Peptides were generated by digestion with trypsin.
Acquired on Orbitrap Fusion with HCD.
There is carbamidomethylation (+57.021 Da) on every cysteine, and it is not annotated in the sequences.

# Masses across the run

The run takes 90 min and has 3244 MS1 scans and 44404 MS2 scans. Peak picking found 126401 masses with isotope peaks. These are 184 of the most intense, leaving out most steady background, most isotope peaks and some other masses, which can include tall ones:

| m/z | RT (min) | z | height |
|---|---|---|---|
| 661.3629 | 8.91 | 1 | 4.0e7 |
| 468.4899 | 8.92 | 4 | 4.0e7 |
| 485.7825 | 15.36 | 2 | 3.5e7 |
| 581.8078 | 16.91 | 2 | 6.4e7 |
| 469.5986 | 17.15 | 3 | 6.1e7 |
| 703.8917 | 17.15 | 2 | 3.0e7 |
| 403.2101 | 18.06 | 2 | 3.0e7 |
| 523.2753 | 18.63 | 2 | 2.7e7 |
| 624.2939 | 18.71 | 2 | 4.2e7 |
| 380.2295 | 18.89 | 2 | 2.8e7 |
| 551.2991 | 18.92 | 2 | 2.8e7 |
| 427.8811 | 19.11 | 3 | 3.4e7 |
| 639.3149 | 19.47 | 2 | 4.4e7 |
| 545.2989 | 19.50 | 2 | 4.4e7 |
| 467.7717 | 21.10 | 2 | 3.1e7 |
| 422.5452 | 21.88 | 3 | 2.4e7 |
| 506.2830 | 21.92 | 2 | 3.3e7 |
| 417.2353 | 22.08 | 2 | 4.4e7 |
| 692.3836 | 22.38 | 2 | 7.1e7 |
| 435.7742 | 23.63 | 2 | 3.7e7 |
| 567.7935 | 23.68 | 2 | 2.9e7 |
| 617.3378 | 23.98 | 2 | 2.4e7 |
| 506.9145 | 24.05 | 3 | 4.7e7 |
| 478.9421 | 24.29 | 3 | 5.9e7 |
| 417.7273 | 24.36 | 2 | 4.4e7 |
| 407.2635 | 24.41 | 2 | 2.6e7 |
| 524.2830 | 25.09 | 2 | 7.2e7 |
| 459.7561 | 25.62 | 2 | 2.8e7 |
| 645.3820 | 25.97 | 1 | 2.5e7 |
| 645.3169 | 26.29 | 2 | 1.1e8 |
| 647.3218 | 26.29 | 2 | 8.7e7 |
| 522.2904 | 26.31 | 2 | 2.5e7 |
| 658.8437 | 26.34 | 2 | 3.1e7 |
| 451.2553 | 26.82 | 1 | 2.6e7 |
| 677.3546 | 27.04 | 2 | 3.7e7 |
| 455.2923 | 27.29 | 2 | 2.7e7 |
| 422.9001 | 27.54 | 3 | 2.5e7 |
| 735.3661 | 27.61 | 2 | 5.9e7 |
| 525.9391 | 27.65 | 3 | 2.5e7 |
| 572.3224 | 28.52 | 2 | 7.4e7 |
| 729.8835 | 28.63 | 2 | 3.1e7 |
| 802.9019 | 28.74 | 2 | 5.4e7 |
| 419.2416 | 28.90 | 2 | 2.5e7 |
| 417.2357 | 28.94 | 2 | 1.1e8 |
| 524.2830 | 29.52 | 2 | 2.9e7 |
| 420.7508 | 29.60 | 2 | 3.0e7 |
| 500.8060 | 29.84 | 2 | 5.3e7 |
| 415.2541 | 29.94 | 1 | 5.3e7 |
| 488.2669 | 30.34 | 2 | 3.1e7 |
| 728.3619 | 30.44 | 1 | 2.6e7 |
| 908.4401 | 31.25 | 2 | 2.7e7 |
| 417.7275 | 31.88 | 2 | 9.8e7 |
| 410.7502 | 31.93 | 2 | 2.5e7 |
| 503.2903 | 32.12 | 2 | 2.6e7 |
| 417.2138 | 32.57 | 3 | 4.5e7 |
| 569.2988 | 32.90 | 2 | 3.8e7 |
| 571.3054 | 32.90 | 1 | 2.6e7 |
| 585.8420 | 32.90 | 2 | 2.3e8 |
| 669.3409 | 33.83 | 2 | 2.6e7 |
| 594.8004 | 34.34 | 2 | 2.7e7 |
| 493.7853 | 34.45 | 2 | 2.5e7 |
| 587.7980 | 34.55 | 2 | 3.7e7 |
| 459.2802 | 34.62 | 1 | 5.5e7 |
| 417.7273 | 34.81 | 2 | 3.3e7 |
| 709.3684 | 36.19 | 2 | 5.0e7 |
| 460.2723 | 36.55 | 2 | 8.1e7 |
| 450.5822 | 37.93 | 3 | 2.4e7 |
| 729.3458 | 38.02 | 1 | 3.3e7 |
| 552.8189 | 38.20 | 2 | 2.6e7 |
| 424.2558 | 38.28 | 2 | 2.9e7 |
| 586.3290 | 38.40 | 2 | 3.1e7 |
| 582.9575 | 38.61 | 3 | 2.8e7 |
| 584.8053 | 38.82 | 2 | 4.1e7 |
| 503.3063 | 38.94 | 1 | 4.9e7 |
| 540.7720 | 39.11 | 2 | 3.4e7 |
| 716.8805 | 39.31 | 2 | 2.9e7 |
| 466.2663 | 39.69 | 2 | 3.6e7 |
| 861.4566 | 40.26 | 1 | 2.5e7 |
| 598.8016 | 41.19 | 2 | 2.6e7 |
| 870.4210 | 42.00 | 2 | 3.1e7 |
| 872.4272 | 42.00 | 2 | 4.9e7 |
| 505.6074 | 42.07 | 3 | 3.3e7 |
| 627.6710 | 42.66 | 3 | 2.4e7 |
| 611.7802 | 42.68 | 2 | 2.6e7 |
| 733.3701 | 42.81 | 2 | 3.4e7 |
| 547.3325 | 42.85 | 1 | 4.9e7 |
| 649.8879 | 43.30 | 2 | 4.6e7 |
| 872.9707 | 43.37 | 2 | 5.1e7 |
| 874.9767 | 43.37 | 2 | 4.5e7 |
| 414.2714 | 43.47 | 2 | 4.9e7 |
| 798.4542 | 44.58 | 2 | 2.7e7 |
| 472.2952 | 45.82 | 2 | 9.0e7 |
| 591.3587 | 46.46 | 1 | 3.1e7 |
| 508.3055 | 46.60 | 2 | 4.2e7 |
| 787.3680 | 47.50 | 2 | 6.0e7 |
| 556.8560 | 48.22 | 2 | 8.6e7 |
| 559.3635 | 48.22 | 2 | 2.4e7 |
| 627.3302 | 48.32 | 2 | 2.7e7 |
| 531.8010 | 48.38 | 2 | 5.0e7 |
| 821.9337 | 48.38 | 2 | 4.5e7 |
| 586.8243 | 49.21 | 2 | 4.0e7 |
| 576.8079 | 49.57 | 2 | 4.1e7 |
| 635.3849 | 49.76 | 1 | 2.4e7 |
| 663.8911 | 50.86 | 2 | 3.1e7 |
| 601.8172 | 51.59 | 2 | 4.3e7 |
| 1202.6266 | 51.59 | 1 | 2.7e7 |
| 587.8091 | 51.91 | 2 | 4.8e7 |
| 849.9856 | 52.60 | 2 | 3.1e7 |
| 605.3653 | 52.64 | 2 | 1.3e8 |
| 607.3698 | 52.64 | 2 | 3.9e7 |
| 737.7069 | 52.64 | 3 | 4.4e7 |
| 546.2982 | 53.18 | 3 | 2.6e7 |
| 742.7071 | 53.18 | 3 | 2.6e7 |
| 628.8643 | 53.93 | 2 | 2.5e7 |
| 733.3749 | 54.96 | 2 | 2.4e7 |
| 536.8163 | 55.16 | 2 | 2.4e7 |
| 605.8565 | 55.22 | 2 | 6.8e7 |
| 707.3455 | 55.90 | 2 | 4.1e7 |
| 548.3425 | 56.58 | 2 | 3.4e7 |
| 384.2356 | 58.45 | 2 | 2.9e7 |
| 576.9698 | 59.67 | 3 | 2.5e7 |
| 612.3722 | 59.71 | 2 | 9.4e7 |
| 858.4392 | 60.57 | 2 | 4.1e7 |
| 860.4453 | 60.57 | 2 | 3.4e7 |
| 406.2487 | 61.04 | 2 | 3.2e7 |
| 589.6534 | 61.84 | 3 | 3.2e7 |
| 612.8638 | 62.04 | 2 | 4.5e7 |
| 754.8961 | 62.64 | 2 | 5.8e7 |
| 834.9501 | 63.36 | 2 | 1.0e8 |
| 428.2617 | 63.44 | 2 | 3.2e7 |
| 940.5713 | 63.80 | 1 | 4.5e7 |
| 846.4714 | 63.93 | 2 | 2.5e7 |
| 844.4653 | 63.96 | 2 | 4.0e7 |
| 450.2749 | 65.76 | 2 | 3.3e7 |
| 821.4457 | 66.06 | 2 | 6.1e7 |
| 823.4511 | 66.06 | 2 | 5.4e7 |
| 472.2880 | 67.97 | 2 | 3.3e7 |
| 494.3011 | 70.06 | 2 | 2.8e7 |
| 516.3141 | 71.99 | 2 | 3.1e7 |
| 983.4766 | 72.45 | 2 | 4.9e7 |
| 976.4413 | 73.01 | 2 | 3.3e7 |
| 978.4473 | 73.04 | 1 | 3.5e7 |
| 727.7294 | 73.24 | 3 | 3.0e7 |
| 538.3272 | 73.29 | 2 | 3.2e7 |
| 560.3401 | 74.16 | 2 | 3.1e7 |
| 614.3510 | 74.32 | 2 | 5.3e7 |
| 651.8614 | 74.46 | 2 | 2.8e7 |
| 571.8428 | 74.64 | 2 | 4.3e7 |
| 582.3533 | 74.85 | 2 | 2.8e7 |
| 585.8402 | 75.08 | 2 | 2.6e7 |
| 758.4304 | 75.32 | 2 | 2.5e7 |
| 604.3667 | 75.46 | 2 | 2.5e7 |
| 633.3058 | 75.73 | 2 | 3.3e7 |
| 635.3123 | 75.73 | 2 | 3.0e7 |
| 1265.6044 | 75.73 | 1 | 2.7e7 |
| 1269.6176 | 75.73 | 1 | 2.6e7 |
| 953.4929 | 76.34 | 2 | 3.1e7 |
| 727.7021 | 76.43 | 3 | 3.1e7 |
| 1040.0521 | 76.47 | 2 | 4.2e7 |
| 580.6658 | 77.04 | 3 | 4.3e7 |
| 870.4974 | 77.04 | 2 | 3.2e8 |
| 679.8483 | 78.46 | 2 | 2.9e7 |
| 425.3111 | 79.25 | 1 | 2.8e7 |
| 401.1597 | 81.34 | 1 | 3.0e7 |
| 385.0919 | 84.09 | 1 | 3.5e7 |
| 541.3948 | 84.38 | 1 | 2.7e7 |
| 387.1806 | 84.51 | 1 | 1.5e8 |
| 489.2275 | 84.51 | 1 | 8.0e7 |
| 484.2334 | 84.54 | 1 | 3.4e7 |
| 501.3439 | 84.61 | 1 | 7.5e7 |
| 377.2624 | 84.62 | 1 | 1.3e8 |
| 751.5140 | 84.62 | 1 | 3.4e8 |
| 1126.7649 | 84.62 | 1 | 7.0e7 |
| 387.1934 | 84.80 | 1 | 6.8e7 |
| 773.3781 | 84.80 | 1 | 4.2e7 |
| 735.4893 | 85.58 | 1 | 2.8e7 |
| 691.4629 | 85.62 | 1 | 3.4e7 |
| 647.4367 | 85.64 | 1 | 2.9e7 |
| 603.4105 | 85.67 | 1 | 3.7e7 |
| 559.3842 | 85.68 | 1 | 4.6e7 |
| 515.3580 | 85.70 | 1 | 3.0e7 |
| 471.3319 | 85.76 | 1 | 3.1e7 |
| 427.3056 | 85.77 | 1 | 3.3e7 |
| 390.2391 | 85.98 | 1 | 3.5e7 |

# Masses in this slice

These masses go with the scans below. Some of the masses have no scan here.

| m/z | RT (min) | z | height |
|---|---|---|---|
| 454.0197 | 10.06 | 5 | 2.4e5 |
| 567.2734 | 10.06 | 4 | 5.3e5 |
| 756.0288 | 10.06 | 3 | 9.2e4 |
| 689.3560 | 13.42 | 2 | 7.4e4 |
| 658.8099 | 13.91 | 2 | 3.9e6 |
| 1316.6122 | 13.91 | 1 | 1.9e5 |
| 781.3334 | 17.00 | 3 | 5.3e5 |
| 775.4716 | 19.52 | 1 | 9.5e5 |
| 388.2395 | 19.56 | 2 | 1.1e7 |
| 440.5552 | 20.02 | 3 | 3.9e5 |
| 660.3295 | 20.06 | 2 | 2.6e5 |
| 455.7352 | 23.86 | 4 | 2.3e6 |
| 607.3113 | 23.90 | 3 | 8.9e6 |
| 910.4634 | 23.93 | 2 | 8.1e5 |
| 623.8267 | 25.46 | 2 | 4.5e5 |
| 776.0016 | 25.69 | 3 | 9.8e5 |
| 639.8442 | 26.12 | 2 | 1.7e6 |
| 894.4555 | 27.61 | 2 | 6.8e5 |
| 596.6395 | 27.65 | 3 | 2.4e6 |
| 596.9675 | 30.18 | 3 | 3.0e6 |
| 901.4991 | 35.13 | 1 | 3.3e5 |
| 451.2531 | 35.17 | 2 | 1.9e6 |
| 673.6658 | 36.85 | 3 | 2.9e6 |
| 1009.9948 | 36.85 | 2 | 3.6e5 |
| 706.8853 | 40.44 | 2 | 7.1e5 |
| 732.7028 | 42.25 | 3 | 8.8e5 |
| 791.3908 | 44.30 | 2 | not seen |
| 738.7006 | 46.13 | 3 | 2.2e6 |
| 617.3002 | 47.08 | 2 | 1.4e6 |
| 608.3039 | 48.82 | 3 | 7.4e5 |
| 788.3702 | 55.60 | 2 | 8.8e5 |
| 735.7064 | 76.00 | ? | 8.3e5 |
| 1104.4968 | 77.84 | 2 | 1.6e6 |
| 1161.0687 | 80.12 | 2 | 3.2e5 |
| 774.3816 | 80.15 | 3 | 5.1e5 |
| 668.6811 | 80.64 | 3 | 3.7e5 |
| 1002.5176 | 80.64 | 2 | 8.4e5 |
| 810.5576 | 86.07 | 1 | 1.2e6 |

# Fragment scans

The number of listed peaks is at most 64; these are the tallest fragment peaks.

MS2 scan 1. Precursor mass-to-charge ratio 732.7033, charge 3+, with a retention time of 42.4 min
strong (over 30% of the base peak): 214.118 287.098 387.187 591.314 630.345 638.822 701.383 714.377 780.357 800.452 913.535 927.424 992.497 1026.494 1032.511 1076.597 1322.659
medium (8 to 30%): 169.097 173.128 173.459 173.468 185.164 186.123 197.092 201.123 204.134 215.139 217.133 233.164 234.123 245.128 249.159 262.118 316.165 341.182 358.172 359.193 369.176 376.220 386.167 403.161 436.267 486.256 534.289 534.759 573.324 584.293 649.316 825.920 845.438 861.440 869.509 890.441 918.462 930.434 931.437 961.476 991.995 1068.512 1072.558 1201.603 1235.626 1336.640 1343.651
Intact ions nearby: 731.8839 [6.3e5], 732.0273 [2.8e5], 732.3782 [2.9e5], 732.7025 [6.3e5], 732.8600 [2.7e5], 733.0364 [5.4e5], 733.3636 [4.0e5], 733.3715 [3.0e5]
Peaks accounted for:
376.220,y4
534.289,y6
649.316,y7
780.357,y8
927.424,y9
1026.494,y10
186.123,b2
436.267,b4
1068.512,b9
534.759,b9++
584.293,b10++
201.123,y2-NH3
359.193,y4-NH3
169.097,b2-NH3
316.165,b6-NH3++
Peptide candidates:
- KGIHPDYQEVVFMDSATGAK with an M+3 precursor (90%)

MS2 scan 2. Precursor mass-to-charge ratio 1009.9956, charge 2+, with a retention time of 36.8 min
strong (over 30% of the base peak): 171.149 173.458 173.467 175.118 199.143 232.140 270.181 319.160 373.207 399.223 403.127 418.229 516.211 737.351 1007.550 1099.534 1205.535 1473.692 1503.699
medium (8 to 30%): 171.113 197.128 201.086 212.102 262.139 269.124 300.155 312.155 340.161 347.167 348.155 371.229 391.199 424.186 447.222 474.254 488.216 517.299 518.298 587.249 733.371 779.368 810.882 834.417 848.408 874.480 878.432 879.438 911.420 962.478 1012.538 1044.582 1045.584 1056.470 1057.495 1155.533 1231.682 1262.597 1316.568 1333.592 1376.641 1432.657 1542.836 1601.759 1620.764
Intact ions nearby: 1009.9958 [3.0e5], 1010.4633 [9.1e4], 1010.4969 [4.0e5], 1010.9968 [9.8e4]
Peaks accounted for:
262.139,y2
319.160,y3
418.229,y4
517.299,y5
733.371,y7
834.417,y8
962.478,y9
1099.534,y10
1262.597,y11
1376.641,y12
1473.692,y13
737.351,y13++
1620.764,y14
810.882,y14++
199.143,b2
270.181,b3
399.223,b4
1601.759,b14
171.149,a2
371.229,a4
300.155,int. VAE
348.155,int. AEF
447.222,int. VAEF
488.216,int. EFPN
Peptide candidates:
- VVAEFPNYHQTSEVVGDK (99%)

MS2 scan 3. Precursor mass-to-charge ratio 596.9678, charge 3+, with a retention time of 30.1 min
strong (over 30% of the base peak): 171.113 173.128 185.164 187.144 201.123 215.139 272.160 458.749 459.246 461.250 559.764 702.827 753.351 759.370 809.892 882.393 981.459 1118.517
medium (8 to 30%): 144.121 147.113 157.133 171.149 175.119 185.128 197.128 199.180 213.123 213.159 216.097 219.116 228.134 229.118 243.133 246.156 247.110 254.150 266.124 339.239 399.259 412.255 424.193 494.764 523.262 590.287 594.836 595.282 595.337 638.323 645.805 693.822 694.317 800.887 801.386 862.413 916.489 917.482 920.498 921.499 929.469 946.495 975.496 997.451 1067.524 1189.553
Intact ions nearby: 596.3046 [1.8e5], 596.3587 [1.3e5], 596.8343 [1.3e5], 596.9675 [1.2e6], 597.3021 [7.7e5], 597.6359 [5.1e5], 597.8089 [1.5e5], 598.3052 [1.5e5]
Peaks accounted for:
175.119,y1
461.250,y4
590.287,y5
753.351,y6
882.393,y7
981.459,y8
1118.517,y9
559.764,y9++
1189.553,y10
595.282,y10++
645.805,y11++
702.827,y12++
759.370,y13++
809.892,y14++
171.113,b2
272.160,b3
693.822,y12-H2O++
694.317,y12-NH3++
800.887,y14-H2O++
801.386,y14-NH3++
254.150,b3-H2O
187.144,int. IT-CO
197.128,int. IT-H2O
201.123,int. VE-CO
215.139,int. IT
216.097,int. NT
228.134,int. IN
229.118,int. VE
424.193,int. NTAH
Peptide candidates:
- GITINTAHVEYETANR (50%)
- GITINTAHVEYQTDAR (35%)

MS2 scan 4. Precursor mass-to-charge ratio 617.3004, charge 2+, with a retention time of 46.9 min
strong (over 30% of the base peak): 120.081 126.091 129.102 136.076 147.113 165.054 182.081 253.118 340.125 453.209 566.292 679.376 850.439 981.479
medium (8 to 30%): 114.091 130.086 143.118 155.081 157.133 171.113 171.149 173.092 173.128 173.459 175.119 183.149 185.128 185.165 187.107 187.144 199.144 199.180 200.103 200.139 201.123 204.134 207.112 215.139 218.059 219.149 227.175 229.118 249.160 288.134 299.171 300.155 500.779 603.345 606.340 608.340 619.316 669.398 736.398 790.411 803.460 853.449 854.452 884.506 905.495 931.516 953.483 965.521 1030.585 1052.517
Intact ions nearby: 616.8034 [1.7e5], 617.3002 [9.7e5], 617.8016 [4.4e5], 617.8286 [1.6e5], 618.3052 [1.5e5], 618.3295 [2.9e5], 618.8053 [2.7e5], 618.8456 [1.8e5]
Peaks accounted for:
182.081,y1
253.118,y2
340.125,b3
453.209,b4
566.292,b5
679.376,b6
736.398,b7
850.439,b9
981.479,b10
1052.517,b11
953.483,a10
136.076,imm(Y)
Peptide candidates:
- SDHILIGGGMAY (99%)

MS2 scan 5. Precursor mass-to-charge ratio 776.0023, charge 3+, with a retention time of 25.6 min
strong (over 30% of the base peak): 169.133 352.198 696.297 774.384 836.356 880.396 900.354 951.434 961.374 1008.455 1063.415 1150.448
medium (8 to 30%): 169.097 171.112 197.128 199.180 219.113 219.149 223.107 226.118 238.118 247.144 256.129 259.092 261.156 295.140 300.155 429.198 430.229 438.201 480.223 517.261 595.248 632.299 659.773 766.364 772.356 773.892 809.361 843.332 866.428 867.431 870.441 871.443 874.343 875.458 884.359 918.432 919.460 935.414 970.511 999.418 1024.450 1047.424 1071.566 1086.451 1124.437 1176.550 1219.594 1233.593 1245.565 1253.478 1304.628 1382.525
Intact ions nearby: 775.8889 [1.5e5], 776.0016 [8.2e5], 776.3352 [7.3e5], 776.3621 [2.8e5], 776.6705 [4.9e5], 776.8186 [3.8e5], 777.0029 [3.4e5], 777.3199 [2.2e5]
Peaks accounted for:
480.223,y4
595.248,y5
696.297,y6
843.332,y7
900.354,y8
1063.415,y9
1150.448,y10
659.773,y12++
352.198,b3
809.361,b7
880.396,b8
951.434,b9
1008.455,b10
1176.550,b12
632.299,y6-CH4SO
836.356,y8-CH4SO
999.418,y9-CH4SO
1086.451,y10-CH4SO
1047.424,y20-H2O++
197.128,b2-H2O
1245.565,b13-H2O
169.097,int. PA
226.118,int. AGP
238.118,int. PAS-H2O
256.129,int. PAS
Peptide candidates:
- TLHPDNMAAGPASYGM[Oxidation]TDTM[Oxidation]GR (99%)

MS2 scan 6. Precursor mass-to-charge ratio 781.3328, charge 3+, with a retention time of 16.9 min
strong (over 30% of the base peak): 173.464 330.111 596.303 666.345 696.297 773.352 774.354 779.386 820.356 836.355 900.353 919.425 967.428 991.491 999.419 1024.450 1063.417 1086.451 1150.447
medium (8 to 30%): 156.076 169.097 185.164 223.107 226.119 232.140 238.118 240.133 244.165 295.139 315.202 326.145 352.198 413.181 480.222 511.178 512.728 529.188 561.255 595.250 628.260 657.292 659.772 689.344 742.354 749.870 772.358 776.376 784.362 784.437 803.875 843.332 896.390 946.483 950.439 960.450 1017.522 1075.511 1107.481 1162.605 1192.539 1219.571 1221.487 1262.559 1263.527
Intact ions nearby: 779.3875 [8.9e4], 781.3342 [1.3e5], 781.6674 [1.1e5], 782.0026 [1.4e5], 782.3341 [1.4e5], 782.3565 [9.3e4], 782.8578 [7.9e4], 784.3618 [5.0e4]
Against scan 5, this peptide measures about 15.99 Da heavier. Shared peaks include scan 5's b3, y7, y8, y9, y10 and y12++. Moved by the same mass: scan 5's b8 to 896.390, b9 to 967.428, b10 to 1024.450, b12 to 1192.539.
Peaks accounted for:
232.140,y2
843.332,y7
900.353,y8
1063.417,y9
1150.447,y10
1221.487,y11
659.772,y12++
352.198,b3
413.181,b7++
896.390,b8
967.428,b9
1024.450,b10
512.728,b10++
561.255,b11++
1192.539,b12
960.450,b10-CH4SO
226.119,int. AGP
Peptide candidates:
- TLHPDNM[Oxidation]AAGPASYGMTDTM[Dioxidation]GR (55%)
- TLHPDNM[Oxidation]AAGPASYGM[Dioxidation]TDTMGR (30%)

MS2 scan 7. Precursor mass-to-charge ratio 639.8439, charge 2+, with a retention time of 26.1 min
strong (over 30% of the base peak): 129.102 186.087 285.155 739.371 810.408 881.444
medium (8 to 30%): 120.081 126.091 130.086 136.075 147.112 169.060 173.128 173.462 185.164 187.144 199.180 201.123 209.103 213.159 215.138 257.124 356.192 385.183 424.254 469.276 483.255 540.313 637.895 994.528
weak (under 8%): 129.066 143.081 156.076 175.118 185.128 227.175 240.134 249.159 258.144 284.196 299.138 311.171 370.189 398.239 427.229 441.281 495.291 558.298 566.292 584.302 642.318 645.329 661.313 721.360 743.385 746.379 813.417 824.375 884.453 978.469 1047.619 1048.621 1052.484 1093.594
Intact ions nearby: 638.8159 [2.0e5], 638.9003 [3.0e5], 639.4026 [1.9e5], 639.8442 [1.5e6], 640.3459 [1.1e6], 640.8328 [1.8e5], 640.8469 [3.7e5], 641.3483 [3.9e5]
Peaks accounted for:
156.076,y1
257.124,y2
385.183,y3
642.318,y6
739.371,y7
370.189,y7++
810.408,y8
881.444,y9
994.528,y10
1093.594,y11
186.087,b2
285.155,b3
398.239,b4
469.276,b5
540.313,b6
721.360,y7-H2O
169.060,b2-NH3
441.281,a5
143.081,int. AA
173.128,int. SI-CO
185.128,int. LA
185.164,int. VL-CO
201.123,int. SI
213.159,int. VL
240.134,int. AAP
258.144,int. GSI
284.196,int. VLA
483.255,int. PGSIQ
584.302,int. PGSIQT
Peptide candidates:
- GQVLAAPGSIQTH (99%)

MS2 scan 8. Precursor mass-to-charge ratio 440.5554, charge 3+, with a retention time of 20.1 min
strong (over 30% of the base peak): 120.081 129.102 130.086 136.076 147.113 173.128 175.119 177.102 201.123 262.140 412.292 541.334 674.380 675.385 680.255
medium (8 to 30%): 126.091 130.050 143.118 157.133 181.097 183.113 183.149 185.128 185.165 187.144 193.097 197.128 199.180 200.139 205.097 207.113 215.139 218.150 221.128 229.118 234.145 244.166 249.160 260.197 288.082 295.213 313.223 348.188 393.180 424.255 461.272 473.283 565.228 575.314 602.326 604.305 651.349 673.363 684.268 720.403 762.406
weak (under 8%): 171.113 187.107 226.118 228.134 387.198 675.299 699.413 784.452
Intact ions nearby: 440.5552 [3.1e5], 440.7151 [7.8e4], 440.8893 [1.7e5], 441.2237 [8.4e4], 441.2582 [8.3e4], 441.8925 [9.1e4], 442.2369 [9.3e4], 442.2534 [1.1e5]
Peaks accounted for:
147.113,y1
262.140,y2
393.180,y3
565.228,y5
680.255,y6
200.139,b2
313.223,b3
412.292,b4
541.334,b5
129.102,y1-H2O
130.086,y1-NH3
183.113,b2-NH3
295.213,b3-H2O
288.082,int. DGD
Peptide candidates:
- KALVEVDGDMDK (99%)

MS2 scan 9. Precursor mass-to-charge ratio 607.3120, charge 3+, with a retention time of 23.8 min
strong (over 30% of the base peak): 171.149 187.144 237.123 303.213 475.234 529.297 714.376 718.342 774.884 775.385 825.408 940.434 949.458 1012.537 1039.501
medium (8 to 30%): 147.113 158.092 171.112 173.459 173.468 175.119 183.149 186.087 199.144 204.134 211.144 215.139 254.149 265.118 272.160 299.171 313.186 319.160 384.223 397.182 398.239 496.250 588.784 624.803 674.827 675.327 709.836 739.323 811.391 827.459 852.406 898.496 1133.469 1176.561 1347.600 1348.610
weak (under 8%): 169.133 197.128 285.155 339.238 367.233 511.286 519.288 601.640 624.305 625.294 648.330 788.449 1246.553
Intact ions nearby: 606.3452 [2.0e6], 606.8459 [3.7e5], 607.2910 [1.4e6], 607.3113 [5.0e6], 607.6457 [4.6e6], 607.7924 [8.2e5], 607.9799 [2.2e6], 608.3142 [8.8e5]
Peaks accounted for:
175.119,y1
303.213,y2
519.288,y4
648.330,y5
811.391,y6
940.434,y7
1039.501,y8
1176.561,y9
588.784,y9++
624.305,y10++
674.827,y11++
718.342,y12++
774.884,y13++
825.408,y14++
171.112,b2
272.160,b3
158.092,y1-NH3
709.836,y12-NH3++
254.149,b3-H2O
367.233,b4-H2O
601.640,precursor-NH3+++
187.144,int. IT-CO
197.128,int. IT-H2O
215.139,int. IT
397.182,int. STAH
624.803,y10++ M+1
675.327,y11++ M+1
775.385,y13++ M+1
Peptide candidates:
- GITISTAHVEYETDKR (99%)
Likely interfering peptide: VVNALGQPIDGK, 2+, precursor 605.84. Ions: y1 147.113, b2 199.144, y2 204.134, b3 313.186, y3 319.160, b4 384.223, y5 529.297, y7 714.376, y8 827.459, y9 898.496, y10 1012.537

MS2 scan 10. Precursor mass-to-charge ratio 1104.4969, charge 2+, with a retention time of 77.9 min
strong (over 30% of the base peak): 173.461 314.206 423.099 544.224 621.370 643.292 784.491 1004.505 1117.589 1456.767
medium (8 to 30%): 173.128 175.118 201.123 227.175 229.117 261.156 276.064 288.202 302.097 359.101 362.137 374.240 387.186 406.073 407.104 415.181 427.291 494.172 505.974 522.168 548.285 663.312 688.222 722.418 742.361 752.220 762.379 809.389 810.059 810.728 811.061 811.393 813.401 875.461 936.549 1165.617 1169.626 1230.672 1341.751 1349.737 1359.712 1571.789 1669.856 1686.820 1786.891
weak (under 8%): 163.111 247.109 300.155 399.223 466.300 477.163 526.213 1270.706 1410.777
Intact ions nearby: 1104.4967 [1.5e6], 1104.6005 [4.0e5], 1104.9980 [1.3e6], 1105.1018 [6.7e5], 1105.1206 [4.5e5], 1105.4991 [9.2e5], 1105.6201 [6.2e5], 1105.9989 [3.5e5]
Peaks accounted for:
175.118,y1
288.202,y2
548.285,y4
663.312,y5
762.379,y6
875.461,y7
1004.505,y8
1117.589,y9
1230.672,y10
1359.712,y11
1456.767,y12
1571.789,y13
1686.820,y14
276.064,b2
423.099,b3
522.168,b4
752.220,b6
359.101,b3-CH4SO
688.222,b6-CH4SO
494.172,a4
227.175,int. LL
247.109,int. M[Oxidation]V
362.137,int. DM[Oxidation]V
477.163,int. DM[Oxidation]VD
Peptide candidates:
- CDM[Oxidation]VDDPELLELVDMEIR (99%)

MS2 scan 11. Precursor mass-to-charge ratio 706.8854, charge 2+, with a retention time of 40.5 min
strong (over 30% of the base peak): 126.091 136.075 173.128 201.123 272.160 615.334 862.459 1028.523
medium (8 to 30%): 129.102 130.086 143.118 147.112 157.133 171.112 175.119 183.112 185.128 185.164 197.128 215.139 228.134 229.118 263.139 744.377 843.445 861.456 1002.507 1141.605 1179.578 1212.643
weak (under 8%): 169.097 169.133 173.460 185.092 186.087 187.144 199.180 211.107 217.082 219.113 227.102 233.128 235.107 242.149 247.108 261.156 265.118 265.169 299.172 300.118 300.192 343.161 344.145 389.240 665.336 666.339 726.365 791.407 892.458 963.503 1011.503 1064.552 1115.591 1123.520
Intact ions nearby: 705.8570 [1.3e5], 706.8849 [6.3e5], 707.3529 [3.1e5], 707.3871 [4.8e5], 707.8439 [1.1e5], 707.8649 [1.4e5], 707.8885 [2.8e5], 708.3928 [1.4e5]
Peaks accounted for:
147.112,y1
389.240,y3
615.334,y5
744.377,y6
843.445,y7
1028.523,y9
1141.605,y10
1212.643,y11
201.123,b2
272.160,b3
129.102,y1-H2O
130.086,y1-NH3
726.365,y6-H2O
1011.503,y9-NH3
183.112,b2-H2O
173.128,a2
143.118,int. VA-CO
157.133,int. AL-CO
171.112,int. VA
185.128,int. AL
186.087,int. GQ
211.107,int. VE-H2O
227.102,int. EP
228.134,int. QV
229.118,int. VE
242.149,int. ALG
299.172,int. LGQ
Peptide candidates:
- TVALGQVEPELEK (99%)

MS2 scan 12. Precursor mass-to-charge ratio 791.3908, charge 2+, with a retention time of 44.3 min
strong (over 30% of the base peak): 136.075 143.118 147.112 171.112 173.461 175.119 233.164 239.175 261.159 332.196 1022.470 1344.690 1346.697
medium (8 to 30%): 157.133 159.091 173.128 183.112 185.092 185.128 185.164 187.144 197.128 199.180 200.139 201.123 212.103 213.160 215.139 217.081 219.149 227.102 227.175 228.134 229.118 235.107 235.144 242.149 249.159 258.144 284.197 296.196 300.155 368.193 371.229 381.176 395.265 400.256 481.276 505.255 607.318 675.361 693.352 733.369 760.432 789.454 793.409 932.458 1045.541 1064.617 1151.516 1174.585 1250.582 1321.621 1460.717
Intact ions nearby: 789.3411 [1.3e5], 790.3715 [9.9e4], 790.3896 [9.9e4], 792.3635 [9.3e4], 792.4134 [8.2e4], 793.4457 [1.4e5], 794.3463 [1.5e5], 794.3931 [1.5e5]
Peaks accounted for:
175.119,y1
607.318,y5
1022.470,y9
1151.516,y10
1250.582,y11
1321.621,y12
261.159,b2
332.196,b3
233.164,a2
Peptide candidates:
- FIAVEPASCPSFTR (90%)

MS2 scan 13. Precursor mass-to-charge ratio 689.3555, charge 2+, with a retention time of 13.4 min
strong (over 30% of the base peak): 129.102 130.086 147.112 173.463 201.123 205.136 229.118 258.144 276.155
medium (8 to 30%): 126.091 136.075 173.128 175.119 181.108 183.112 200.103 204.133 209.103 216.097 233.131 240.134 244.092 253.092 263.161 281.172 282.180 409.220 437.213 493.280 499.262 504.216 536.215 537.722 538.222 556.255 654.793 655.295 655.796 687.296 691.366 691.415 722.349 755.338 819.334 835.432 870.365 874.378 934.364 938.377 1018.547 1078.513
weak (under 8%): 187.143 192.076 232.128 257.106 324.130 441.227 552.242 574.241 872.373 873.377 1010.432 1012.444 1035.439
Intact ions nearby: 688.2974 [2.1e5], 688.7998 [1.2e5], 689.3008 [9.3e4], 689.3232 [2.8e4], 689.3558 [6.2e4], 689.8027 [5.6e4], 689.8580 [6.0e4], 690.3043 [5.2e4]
Peaks accounted for:
147.112,y1
493.280,y4
722.349,y6
835.432,y7
1078.513,y9
201.123,b2
129.102,y1-H2O
130.086,y1-NH3
183.112,b2-H2O
282.180,b3-H2O
173.128,a2
Peptide candidates:
- VTVDQINDAM[Oxidation]KK (99%)

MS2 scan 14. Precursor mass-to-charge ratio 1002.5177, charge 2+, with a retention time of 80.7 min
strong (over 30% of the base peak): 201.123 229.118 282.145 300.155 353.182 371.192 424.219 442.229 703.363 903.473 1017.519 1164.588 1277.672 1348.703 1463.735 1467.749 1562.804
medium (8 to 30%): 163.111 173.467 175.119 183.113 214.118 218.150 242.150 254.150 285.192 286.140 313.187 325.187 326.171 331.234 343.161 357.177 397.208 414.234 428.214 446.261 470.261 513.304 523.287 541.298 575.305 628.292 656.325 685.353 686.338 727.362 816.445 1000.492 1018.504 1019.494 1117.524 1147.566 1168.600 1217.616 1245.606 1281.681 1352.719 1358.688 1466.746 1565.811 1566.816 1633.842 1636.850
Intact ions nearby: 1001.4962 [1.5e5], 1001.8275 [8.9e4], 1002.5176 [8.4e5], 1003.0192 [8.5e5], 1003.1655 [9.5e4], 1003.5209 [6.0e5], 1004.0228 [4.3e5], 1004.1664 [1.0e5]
Peaks accounted for:
218.150,y2
331.234,y3
446.261,y4
575.305,y5
703.363,y6
816.445,y7
903.473,y8
1017.519,y9
1164.588,y10
1277.672,y11
1348.703,y12
1463.735,y13
1562.804,y14
1633.842,y15
229.118,b2
300.155,b3
371.192,b4
442.229,b5
541.298,b6
656.325,b7
727.362,b8
685.353,y6-H2O
686.338,y6-NH3
1000.492,y9-NH3
1147.566,y10-NH3
282.145,b3-H2O
353.182,b4-H2O
424.219,b5-H2O
523.287,b6-H2O
201.123,a2
414.234,a5
513.304,a6
214.118,int. AAA
242.150,int. IQ
286.140,int. AVD
313.187,int. VAAA
357.177,int. AAVD
Peptide candidates:
- EVAAAVDAIFNSIQEDLAK (99%)

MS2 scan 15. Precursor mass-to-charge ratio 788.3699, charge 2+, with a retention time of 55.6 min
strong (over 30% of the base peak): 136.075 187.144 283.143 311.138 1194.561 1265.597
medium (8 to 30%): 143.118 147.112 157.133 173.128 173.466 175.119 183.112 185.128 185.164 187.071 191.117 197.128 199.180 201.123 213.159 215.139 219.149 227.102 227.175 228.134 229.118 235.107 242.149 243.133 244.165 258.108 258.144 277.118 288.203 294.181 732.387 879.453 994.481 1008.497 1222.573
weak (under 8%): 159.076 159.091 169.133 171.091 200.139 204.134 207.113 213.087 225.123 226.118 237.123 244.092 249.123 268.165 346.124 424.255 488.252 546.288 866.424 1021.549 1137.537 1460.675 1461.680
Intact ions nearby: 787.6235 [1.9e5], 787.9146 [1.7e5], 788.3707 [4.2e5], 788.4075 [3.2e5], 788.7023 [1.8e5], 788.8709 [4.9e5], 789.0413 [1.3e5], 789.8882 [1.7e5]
Peaks accounted for:
175.119,y1
288.203,y2
546.288,y4
732.387,y6
879.453,y7
1008.497,y8
1137.537,y9
1194.561,y10
1265.597,y11
311.138,b2
283.143,a2
258.108,int. AGE
136.075,imm(Y)
Peptide candidates:
- YFAGEEFSVEEIR (99%)

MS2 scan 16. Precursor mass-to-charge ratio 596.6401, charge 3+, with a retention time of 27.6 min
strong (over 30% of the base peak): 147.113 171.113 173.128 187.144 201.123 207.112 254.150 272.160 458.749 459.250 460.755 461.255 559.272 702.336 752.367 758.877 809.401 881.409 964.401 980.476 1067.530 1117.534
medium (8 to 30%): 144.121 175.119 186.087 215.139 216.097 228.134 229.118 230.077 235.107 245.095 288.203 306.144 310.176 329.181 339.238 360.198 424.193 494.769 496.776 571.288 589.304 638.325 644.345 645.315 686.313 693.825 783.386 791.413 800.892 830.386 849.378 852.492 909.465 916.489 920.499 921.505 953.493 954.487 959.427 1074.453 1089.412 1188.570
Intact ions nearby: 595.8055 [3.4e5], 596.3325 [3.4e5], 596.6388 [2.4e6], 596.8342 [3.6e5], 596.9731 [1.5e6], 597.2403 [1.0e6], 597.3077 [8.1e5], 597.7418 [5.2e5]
Peaks accounted for:
175.119,y1
360.198,y3
589.304,y5
752.367,y6
881.409,y7
980.476,y8
1117.534,y9
559.272,y9++
1188.570,y10
645.315,y11++
702.336,y12++
758.877,y13++
809.401,y14++
171.113,b2
272.160,b3
571.288,y5-H2O
693.825,y12-NH3++
800.892,y14-NH3++
254.150,b3-H2O
186.087,int. AN
187.144,int. IT-CO
201.123,int. VE-CO
215.139,int. IT
216.097,int. NT
228.134,int. IN
229.118,int. VE
329.181,int. TIN
424.193,int. NTAH
Peptide candidates:
- GITINTAHVEYQTANR (99%)

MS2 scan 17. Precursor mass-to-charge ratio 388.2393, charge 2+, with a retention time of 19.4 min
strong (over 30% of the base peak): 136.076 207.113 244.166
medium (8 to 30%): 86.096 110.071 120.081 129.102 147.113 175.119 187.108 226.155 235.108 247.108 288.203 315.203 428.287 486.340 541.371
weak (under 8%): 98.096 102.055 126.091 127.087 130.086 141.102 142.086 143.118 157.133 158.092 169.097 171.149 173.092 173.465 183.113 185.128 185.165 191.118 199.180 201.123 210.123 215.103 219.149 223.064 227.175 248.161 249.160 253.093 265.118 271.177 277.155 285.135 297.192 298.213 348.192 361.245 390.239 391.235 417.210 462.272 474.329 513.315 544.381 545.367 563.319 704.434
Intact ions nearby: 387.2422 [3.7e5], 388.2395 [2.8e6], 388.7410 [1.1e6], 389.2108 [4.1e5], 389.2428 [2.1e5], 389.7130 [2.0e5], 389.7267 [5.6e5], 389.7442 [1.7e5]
Peaks accounted for:
147.113,y1
244.166,y2
315.203,y3
428.287,y4
541.371,y5
704.434,y6
235.108,b2
348.192,b3
129.102,y1-H2O
130.086,y1-NH3
226.155,y2-H2O
297.192,y3-H2O
207.113,a2
141.102,int. AP-CO
157.133,int. LA-CO
169.097,int. AP
185.128,int. LA
199.180,int. IL-CO
227.175,int. IL
249.160,int. YI-CO
277.155,int. YI
298.213,int. ILA
390.239,int. YIL
86.096,imm(L/I)
136.076,imm(Y)
Peptide candidates:
- AYILAPK (99%)

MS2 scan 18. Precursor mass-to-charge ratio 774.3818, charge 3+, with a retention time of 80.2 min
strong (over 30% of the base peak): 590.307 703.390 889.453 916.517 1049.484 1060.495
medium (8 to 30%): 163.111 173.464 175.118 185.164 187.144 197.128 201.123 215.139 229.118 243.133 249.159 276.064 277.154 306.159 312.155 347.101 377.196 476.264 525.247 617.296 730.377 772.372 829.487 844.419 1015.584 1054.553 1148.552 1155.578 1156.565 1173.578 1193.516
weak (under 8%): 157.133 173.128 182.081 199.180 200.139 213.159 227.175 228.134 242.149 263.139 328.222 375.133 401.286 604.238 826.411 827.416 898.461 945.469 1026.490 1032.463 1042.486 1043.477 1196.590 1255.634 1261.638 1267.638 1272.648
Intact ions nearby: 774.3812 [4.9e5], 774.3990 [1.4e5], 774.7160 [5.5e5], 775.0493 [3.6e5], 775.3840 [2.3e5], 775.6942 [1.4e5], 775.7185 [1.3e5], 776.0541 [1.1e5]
Peaks accounted for:
175.118,y1
306.159,y2
377.196,y3
476.264,y4
590.307,y5
703.390,y6
889.453,y8
1049.484,y9
525.247,y9++
1148.552,y10
1261.638,y11
215.139,b2
328.222,b3
617.296,b5
730.377,b6
844.419,b7
945.469,b8
1060.495,b9
1173.578,b10
1272.648,b11
1032.463,y9-NH3
197.128,b2-H2O
826.411,b7-H2O
1042.486,b9-H2O
1043.477,b9-NH3
1155.578,b10-H2O
187.144,a2
185.164,int. LV-CO
199.180,int. LL-CO
200.139,int. LN-CO
201.123,int. DL-CO
213.159,int. LV
227.175,int. LL
228.134,int. LN
229.118,int. DL
243.133,int. LE
276.064,int. CD
347.101,int. CDA
375.133,int. VCD
Peptide candidates:
- TLLECLNTDLVCDAINVAMR (99%)

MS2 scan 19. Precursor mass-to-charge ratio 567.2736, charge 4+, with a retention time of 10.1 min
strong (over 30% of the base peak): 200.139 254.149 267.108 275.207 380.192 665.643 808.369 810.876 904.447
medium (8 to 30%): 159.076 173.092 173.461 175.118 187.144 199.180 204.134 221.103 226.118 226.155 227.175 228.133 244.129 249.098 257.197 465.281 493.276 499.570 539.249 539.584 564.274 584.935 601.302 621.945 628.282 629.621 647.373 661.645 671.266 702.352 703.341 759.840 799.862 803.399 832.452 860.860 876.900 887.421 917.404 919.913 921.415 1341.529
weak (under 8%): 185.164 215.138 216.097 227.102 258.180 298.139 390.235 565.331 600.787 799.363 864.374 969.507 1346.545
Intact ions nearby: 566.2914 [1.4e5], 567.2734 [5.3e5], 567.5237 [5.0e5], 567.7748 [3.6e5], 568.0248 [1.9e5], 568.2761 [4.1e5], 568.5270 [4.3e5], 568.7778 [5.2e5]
Peaks accounted for:
275.207,y2
390.235,y3
647.373,y6
832.452,y8
969.507,y9
759.840,y13++
808.369,y14++
539.249,y14+++
876.900,y15++
584.935,y15+++
665.643,y17+++
703.341,y18+++
159.076,b2
257.197,y2-H2O
258.180,y2-NH3
799.363,y14-H2O++
799.862,y14-NH3++
254.149,b3-H2O
380.192,int. IEH
493.276,int. IIEH
539.584,y14+++ M+1
Peptide candidates:
- GTIIEHPCQTCHGQGTVDKK (99%)

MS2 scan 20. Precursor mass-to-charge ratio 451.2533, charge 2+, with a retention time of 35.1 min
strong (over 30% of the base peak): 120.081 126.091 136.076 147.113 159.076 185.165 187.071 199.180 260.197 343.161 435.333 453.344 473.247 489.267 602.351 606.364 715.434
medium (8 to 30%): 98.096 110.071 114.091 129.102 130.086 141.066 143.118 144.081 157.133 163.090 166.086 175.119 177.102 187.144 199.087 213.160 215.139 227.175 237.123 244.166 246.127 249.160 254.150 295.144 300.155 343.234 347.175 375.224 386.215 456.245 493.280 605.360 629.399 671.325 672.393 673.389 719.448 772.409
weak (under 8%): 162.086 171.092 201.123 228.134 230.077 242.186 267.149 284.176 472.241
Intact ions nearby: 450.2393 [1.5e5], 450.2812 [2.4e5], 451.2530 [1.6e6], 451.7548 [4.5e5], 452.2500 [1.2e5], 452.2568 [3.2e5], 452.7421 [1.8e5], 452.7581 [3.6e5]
Peaks accounted for:
147.113,y1
260.197,y2
375.224,y3
489.267,y4
602.351,y5
715.434,y6
187.071,b2
300.155,b3
129.102,y1-H2O
130.086,y1-NH3
242.186,y2-H2O
472.241,y4-NH3
159.076,a2
343.161,int. LND
456.245,int. ILND
Peptide candidates:
- DAILNDLK (95%)

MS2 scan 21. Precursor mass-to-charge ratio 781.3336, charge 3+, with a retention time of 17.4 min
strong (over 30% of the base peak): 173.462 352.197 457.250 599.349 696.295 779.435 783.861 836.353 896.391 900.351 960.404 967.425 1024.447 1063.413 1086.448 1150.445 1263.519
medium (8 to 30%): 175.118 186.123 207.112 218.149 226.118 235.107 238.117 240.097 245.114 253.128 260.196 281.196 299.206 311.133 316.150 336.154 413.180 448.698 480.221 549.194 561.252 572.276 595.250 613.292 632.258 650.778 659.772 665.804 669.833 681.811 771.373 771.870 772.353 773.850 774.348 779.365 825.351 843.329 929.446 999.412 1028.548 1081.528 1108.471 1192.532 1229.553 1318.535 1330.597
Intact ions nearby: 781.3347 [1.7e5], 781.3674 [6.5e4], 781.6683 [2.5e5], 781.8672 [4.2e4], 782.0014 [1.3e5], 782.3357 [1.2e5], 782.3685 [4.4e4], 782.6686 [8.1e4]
Against scan 5, the neutral mass is about 15.99 Da heavier. Recurring here: scan 5's b3, y7, y8, y9, y10 and y12++. Moved by the same mass: that scan's b7 to 825.351, b8 to 896.391, b9 to 967.425, b10 to 1024.447, b12 to 1192.532.
Peaks accounted for:
175.118,y1
843.329,y7
900.351,y8
1063.413,y9
1150.445,y10
1318.535,y12
659.772,y12++
352.197,b3
825.351,b7
413.180,b7++
896.391,b8
448.698,b8++
967.425,b9
1024.447,b10
561.252,b11++
1192.532,b12
240.097,y4-NH3++
226.118,int. AGP
Peptide candidates:
- TLHPDNM[Oxidation]AAGPASYGMTDTM[Dioxidation]GR (50%)
- TLHPDNM[Oxidation]AAGPASYGM[Dioxidation]TDTMGR (35%)

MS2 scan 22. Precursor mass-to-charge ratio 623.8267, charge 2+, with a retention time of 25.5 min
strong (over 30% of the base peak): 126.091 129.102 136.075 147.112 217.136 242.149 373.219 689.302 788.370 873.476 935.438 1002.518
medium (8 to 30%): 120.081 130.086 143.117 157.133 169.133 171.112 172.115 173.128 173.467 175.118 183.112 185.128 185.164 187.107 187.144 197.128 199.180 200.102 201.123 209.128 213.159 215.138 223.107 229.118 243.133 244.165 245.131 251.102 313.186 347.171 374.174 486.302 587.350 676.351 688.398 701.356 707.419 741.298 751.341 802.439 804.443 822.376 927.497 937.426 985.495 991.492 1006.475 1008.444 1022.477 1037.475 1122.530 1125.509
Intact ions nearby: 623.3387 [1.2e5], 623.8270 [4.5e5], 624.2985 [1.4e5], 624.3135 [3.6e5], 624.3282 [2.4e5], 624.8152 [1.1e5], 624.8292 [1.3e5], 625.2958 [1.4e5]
Peaks accounted for:
175.118,y1
373.219,y3
486.302,y4
587.350,y5
688.398,y6
802.439,y7
873.476,y8
1002.518,y9
245.131,b2
374.174,b3
985.495,y9-NH3
217.136,a2
Peptide candidates:
- MIEANTTIPTR (99%)

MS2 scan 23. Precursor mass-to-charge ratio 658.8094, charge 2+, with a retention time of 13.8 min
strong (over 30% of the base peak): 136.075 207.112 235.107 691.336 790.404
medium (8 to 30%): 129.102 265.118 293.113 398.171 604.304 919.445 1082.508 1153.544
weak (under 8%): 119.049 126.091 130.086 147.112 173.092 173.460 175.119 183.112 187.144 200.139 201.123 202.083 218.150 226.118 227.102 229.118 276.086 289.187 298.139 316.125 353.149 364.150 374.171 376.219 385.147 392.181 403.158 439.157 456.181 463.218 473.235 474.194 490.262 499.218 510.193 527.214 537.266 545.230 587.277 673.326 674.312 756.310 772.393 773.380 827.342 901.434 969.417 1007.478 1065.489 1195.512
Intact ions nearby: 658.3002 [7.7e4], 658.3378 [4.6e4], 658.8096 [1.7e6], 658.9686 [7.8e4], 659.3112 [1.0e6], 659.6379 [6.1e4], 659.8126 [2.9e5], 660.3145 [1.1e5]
Peaks accounted for:
147.112,y1
218.150,y2
289.187,y3
376.219,y4
490.262,y5
604.304,y6
691.336,y7
790.404,y8
919.445,y9
1082.508,y10
1153.544,y11
235.107,b2
398.171,b3
527.214,b4
129.102,y1-H2O
130.086,y1-NH3
200.139,y2-H2O
201.123,y2-NH3
473.235,y5-NH3
587.277,y6-NH3
673.326,y7-H2O
674.312,y7-NH3
772.393,y8-H2O
773.380,y8-NH3
901.434,y9-H2O
1065.489,y10-NH3
207.112,a2
499.218,a4
202.083,int. SN
229.118,int. EV
265.118,int. YE-CO
293.113,int. YE
316.125,int. SNN
364.150,int. AYE
374.171,int. YEV-H2O
392.181,int. YEV
403.158,int. SNNS
463.218,int. AYEV
136.075,imm(Y)
Peptide candidates:
- YAYEVSNNSAAK (99%)

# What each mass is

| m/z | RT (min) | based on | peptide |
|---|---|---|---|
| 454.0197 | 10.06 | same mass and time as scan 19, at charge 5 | GTIIEHPCQTCHGQGTVDKK |
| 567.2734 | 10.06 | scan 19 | GTIIEHPCQTCHGQGTVDKK |
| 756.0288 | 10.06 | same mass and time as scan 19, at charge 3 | GTIIEHPCQTCHGQGTVDKK |
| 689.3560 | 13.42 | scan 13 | VTVDQINDAM[Oxidation]KK |
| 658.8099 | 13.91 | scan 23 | YAYEVSNNSAAK |
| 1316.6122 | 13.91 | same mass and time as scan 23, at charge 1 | YAYEVSNNSAAK |
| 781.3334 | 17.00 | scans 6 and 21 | TLHPDNM[Oxidation]AAGPASYGMTDTM[Dioxidation]GR (site uncertain) |
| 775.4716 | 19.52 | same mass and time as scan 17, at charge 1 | AYILAPK |
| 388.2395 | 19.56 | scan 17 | AYILAPK |
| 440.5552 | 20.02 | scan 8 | KALVEVDGDMDK |
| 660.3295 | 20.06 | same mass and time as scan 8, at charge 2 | KALVEVDGDMDK |
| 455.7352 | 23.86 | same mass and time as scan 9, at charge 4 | GITISTAHVEYETDKR |
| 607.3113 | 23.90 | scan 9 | GITISTAHVEYETDKR |
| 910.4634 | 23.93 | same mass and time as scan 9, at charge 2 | GITISTAHVEYETDKR |
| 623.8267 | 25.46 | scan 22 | MIEANTTIPTR |
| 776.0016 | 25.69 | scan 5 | TLHPDNMAAGPASYGM[Oxidation]TDTM[Oxidation]GR |
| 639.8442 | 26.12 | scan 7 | GQVLAAPGSIQTH |
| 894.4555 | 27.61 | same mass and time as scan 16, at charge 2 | GITINTAHVEYQTANR |
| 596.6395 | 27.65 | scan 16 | GITINTAHVEYQTANR |
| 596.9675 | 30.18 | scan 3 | GITINTAHVEYETANR (uncertain) |
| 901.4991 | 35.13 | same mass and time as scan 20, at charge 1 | DAILNDLK |
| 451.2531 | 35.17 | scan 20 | DAILNDLK |
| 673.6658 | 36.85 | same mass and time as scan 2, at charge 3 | VVAEFPNYHQTSEVVGDK |
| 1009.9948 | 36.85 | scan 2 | VVAEFPNYHQTSEVVGDK |
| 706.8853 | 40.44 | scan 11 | TVALGQVEPELEK |
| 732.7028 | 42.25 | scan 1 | KGIHPDYQEVVFMDSATGAK with an M+3 precursor |
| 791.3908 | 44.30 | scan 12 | FIAVEPASCPSFTR |
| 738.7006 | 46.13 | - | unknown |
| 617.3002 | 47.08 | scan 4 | SDHILIGGGMAY |
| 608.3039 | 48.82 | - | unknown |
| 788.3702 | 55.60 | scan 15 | YFAGEEFSVEEIR |
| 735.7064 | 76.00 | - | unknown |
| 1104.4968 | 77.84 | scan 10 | CDM[Oxidation]VDDPELLELVDMEIR |
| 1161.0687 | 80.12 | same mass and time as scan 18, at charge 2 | TLLECLNTDLVCDAINVAMR |
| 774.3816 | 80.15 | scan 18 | TLLECLNTDLVCDAINVAMR |
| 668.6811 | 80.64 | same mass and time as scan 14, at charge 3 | EVAAAVDAIFNSIQEDLAK |
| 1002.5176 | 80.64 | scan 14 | EVAAAVDAIFNSIQEDLAK |
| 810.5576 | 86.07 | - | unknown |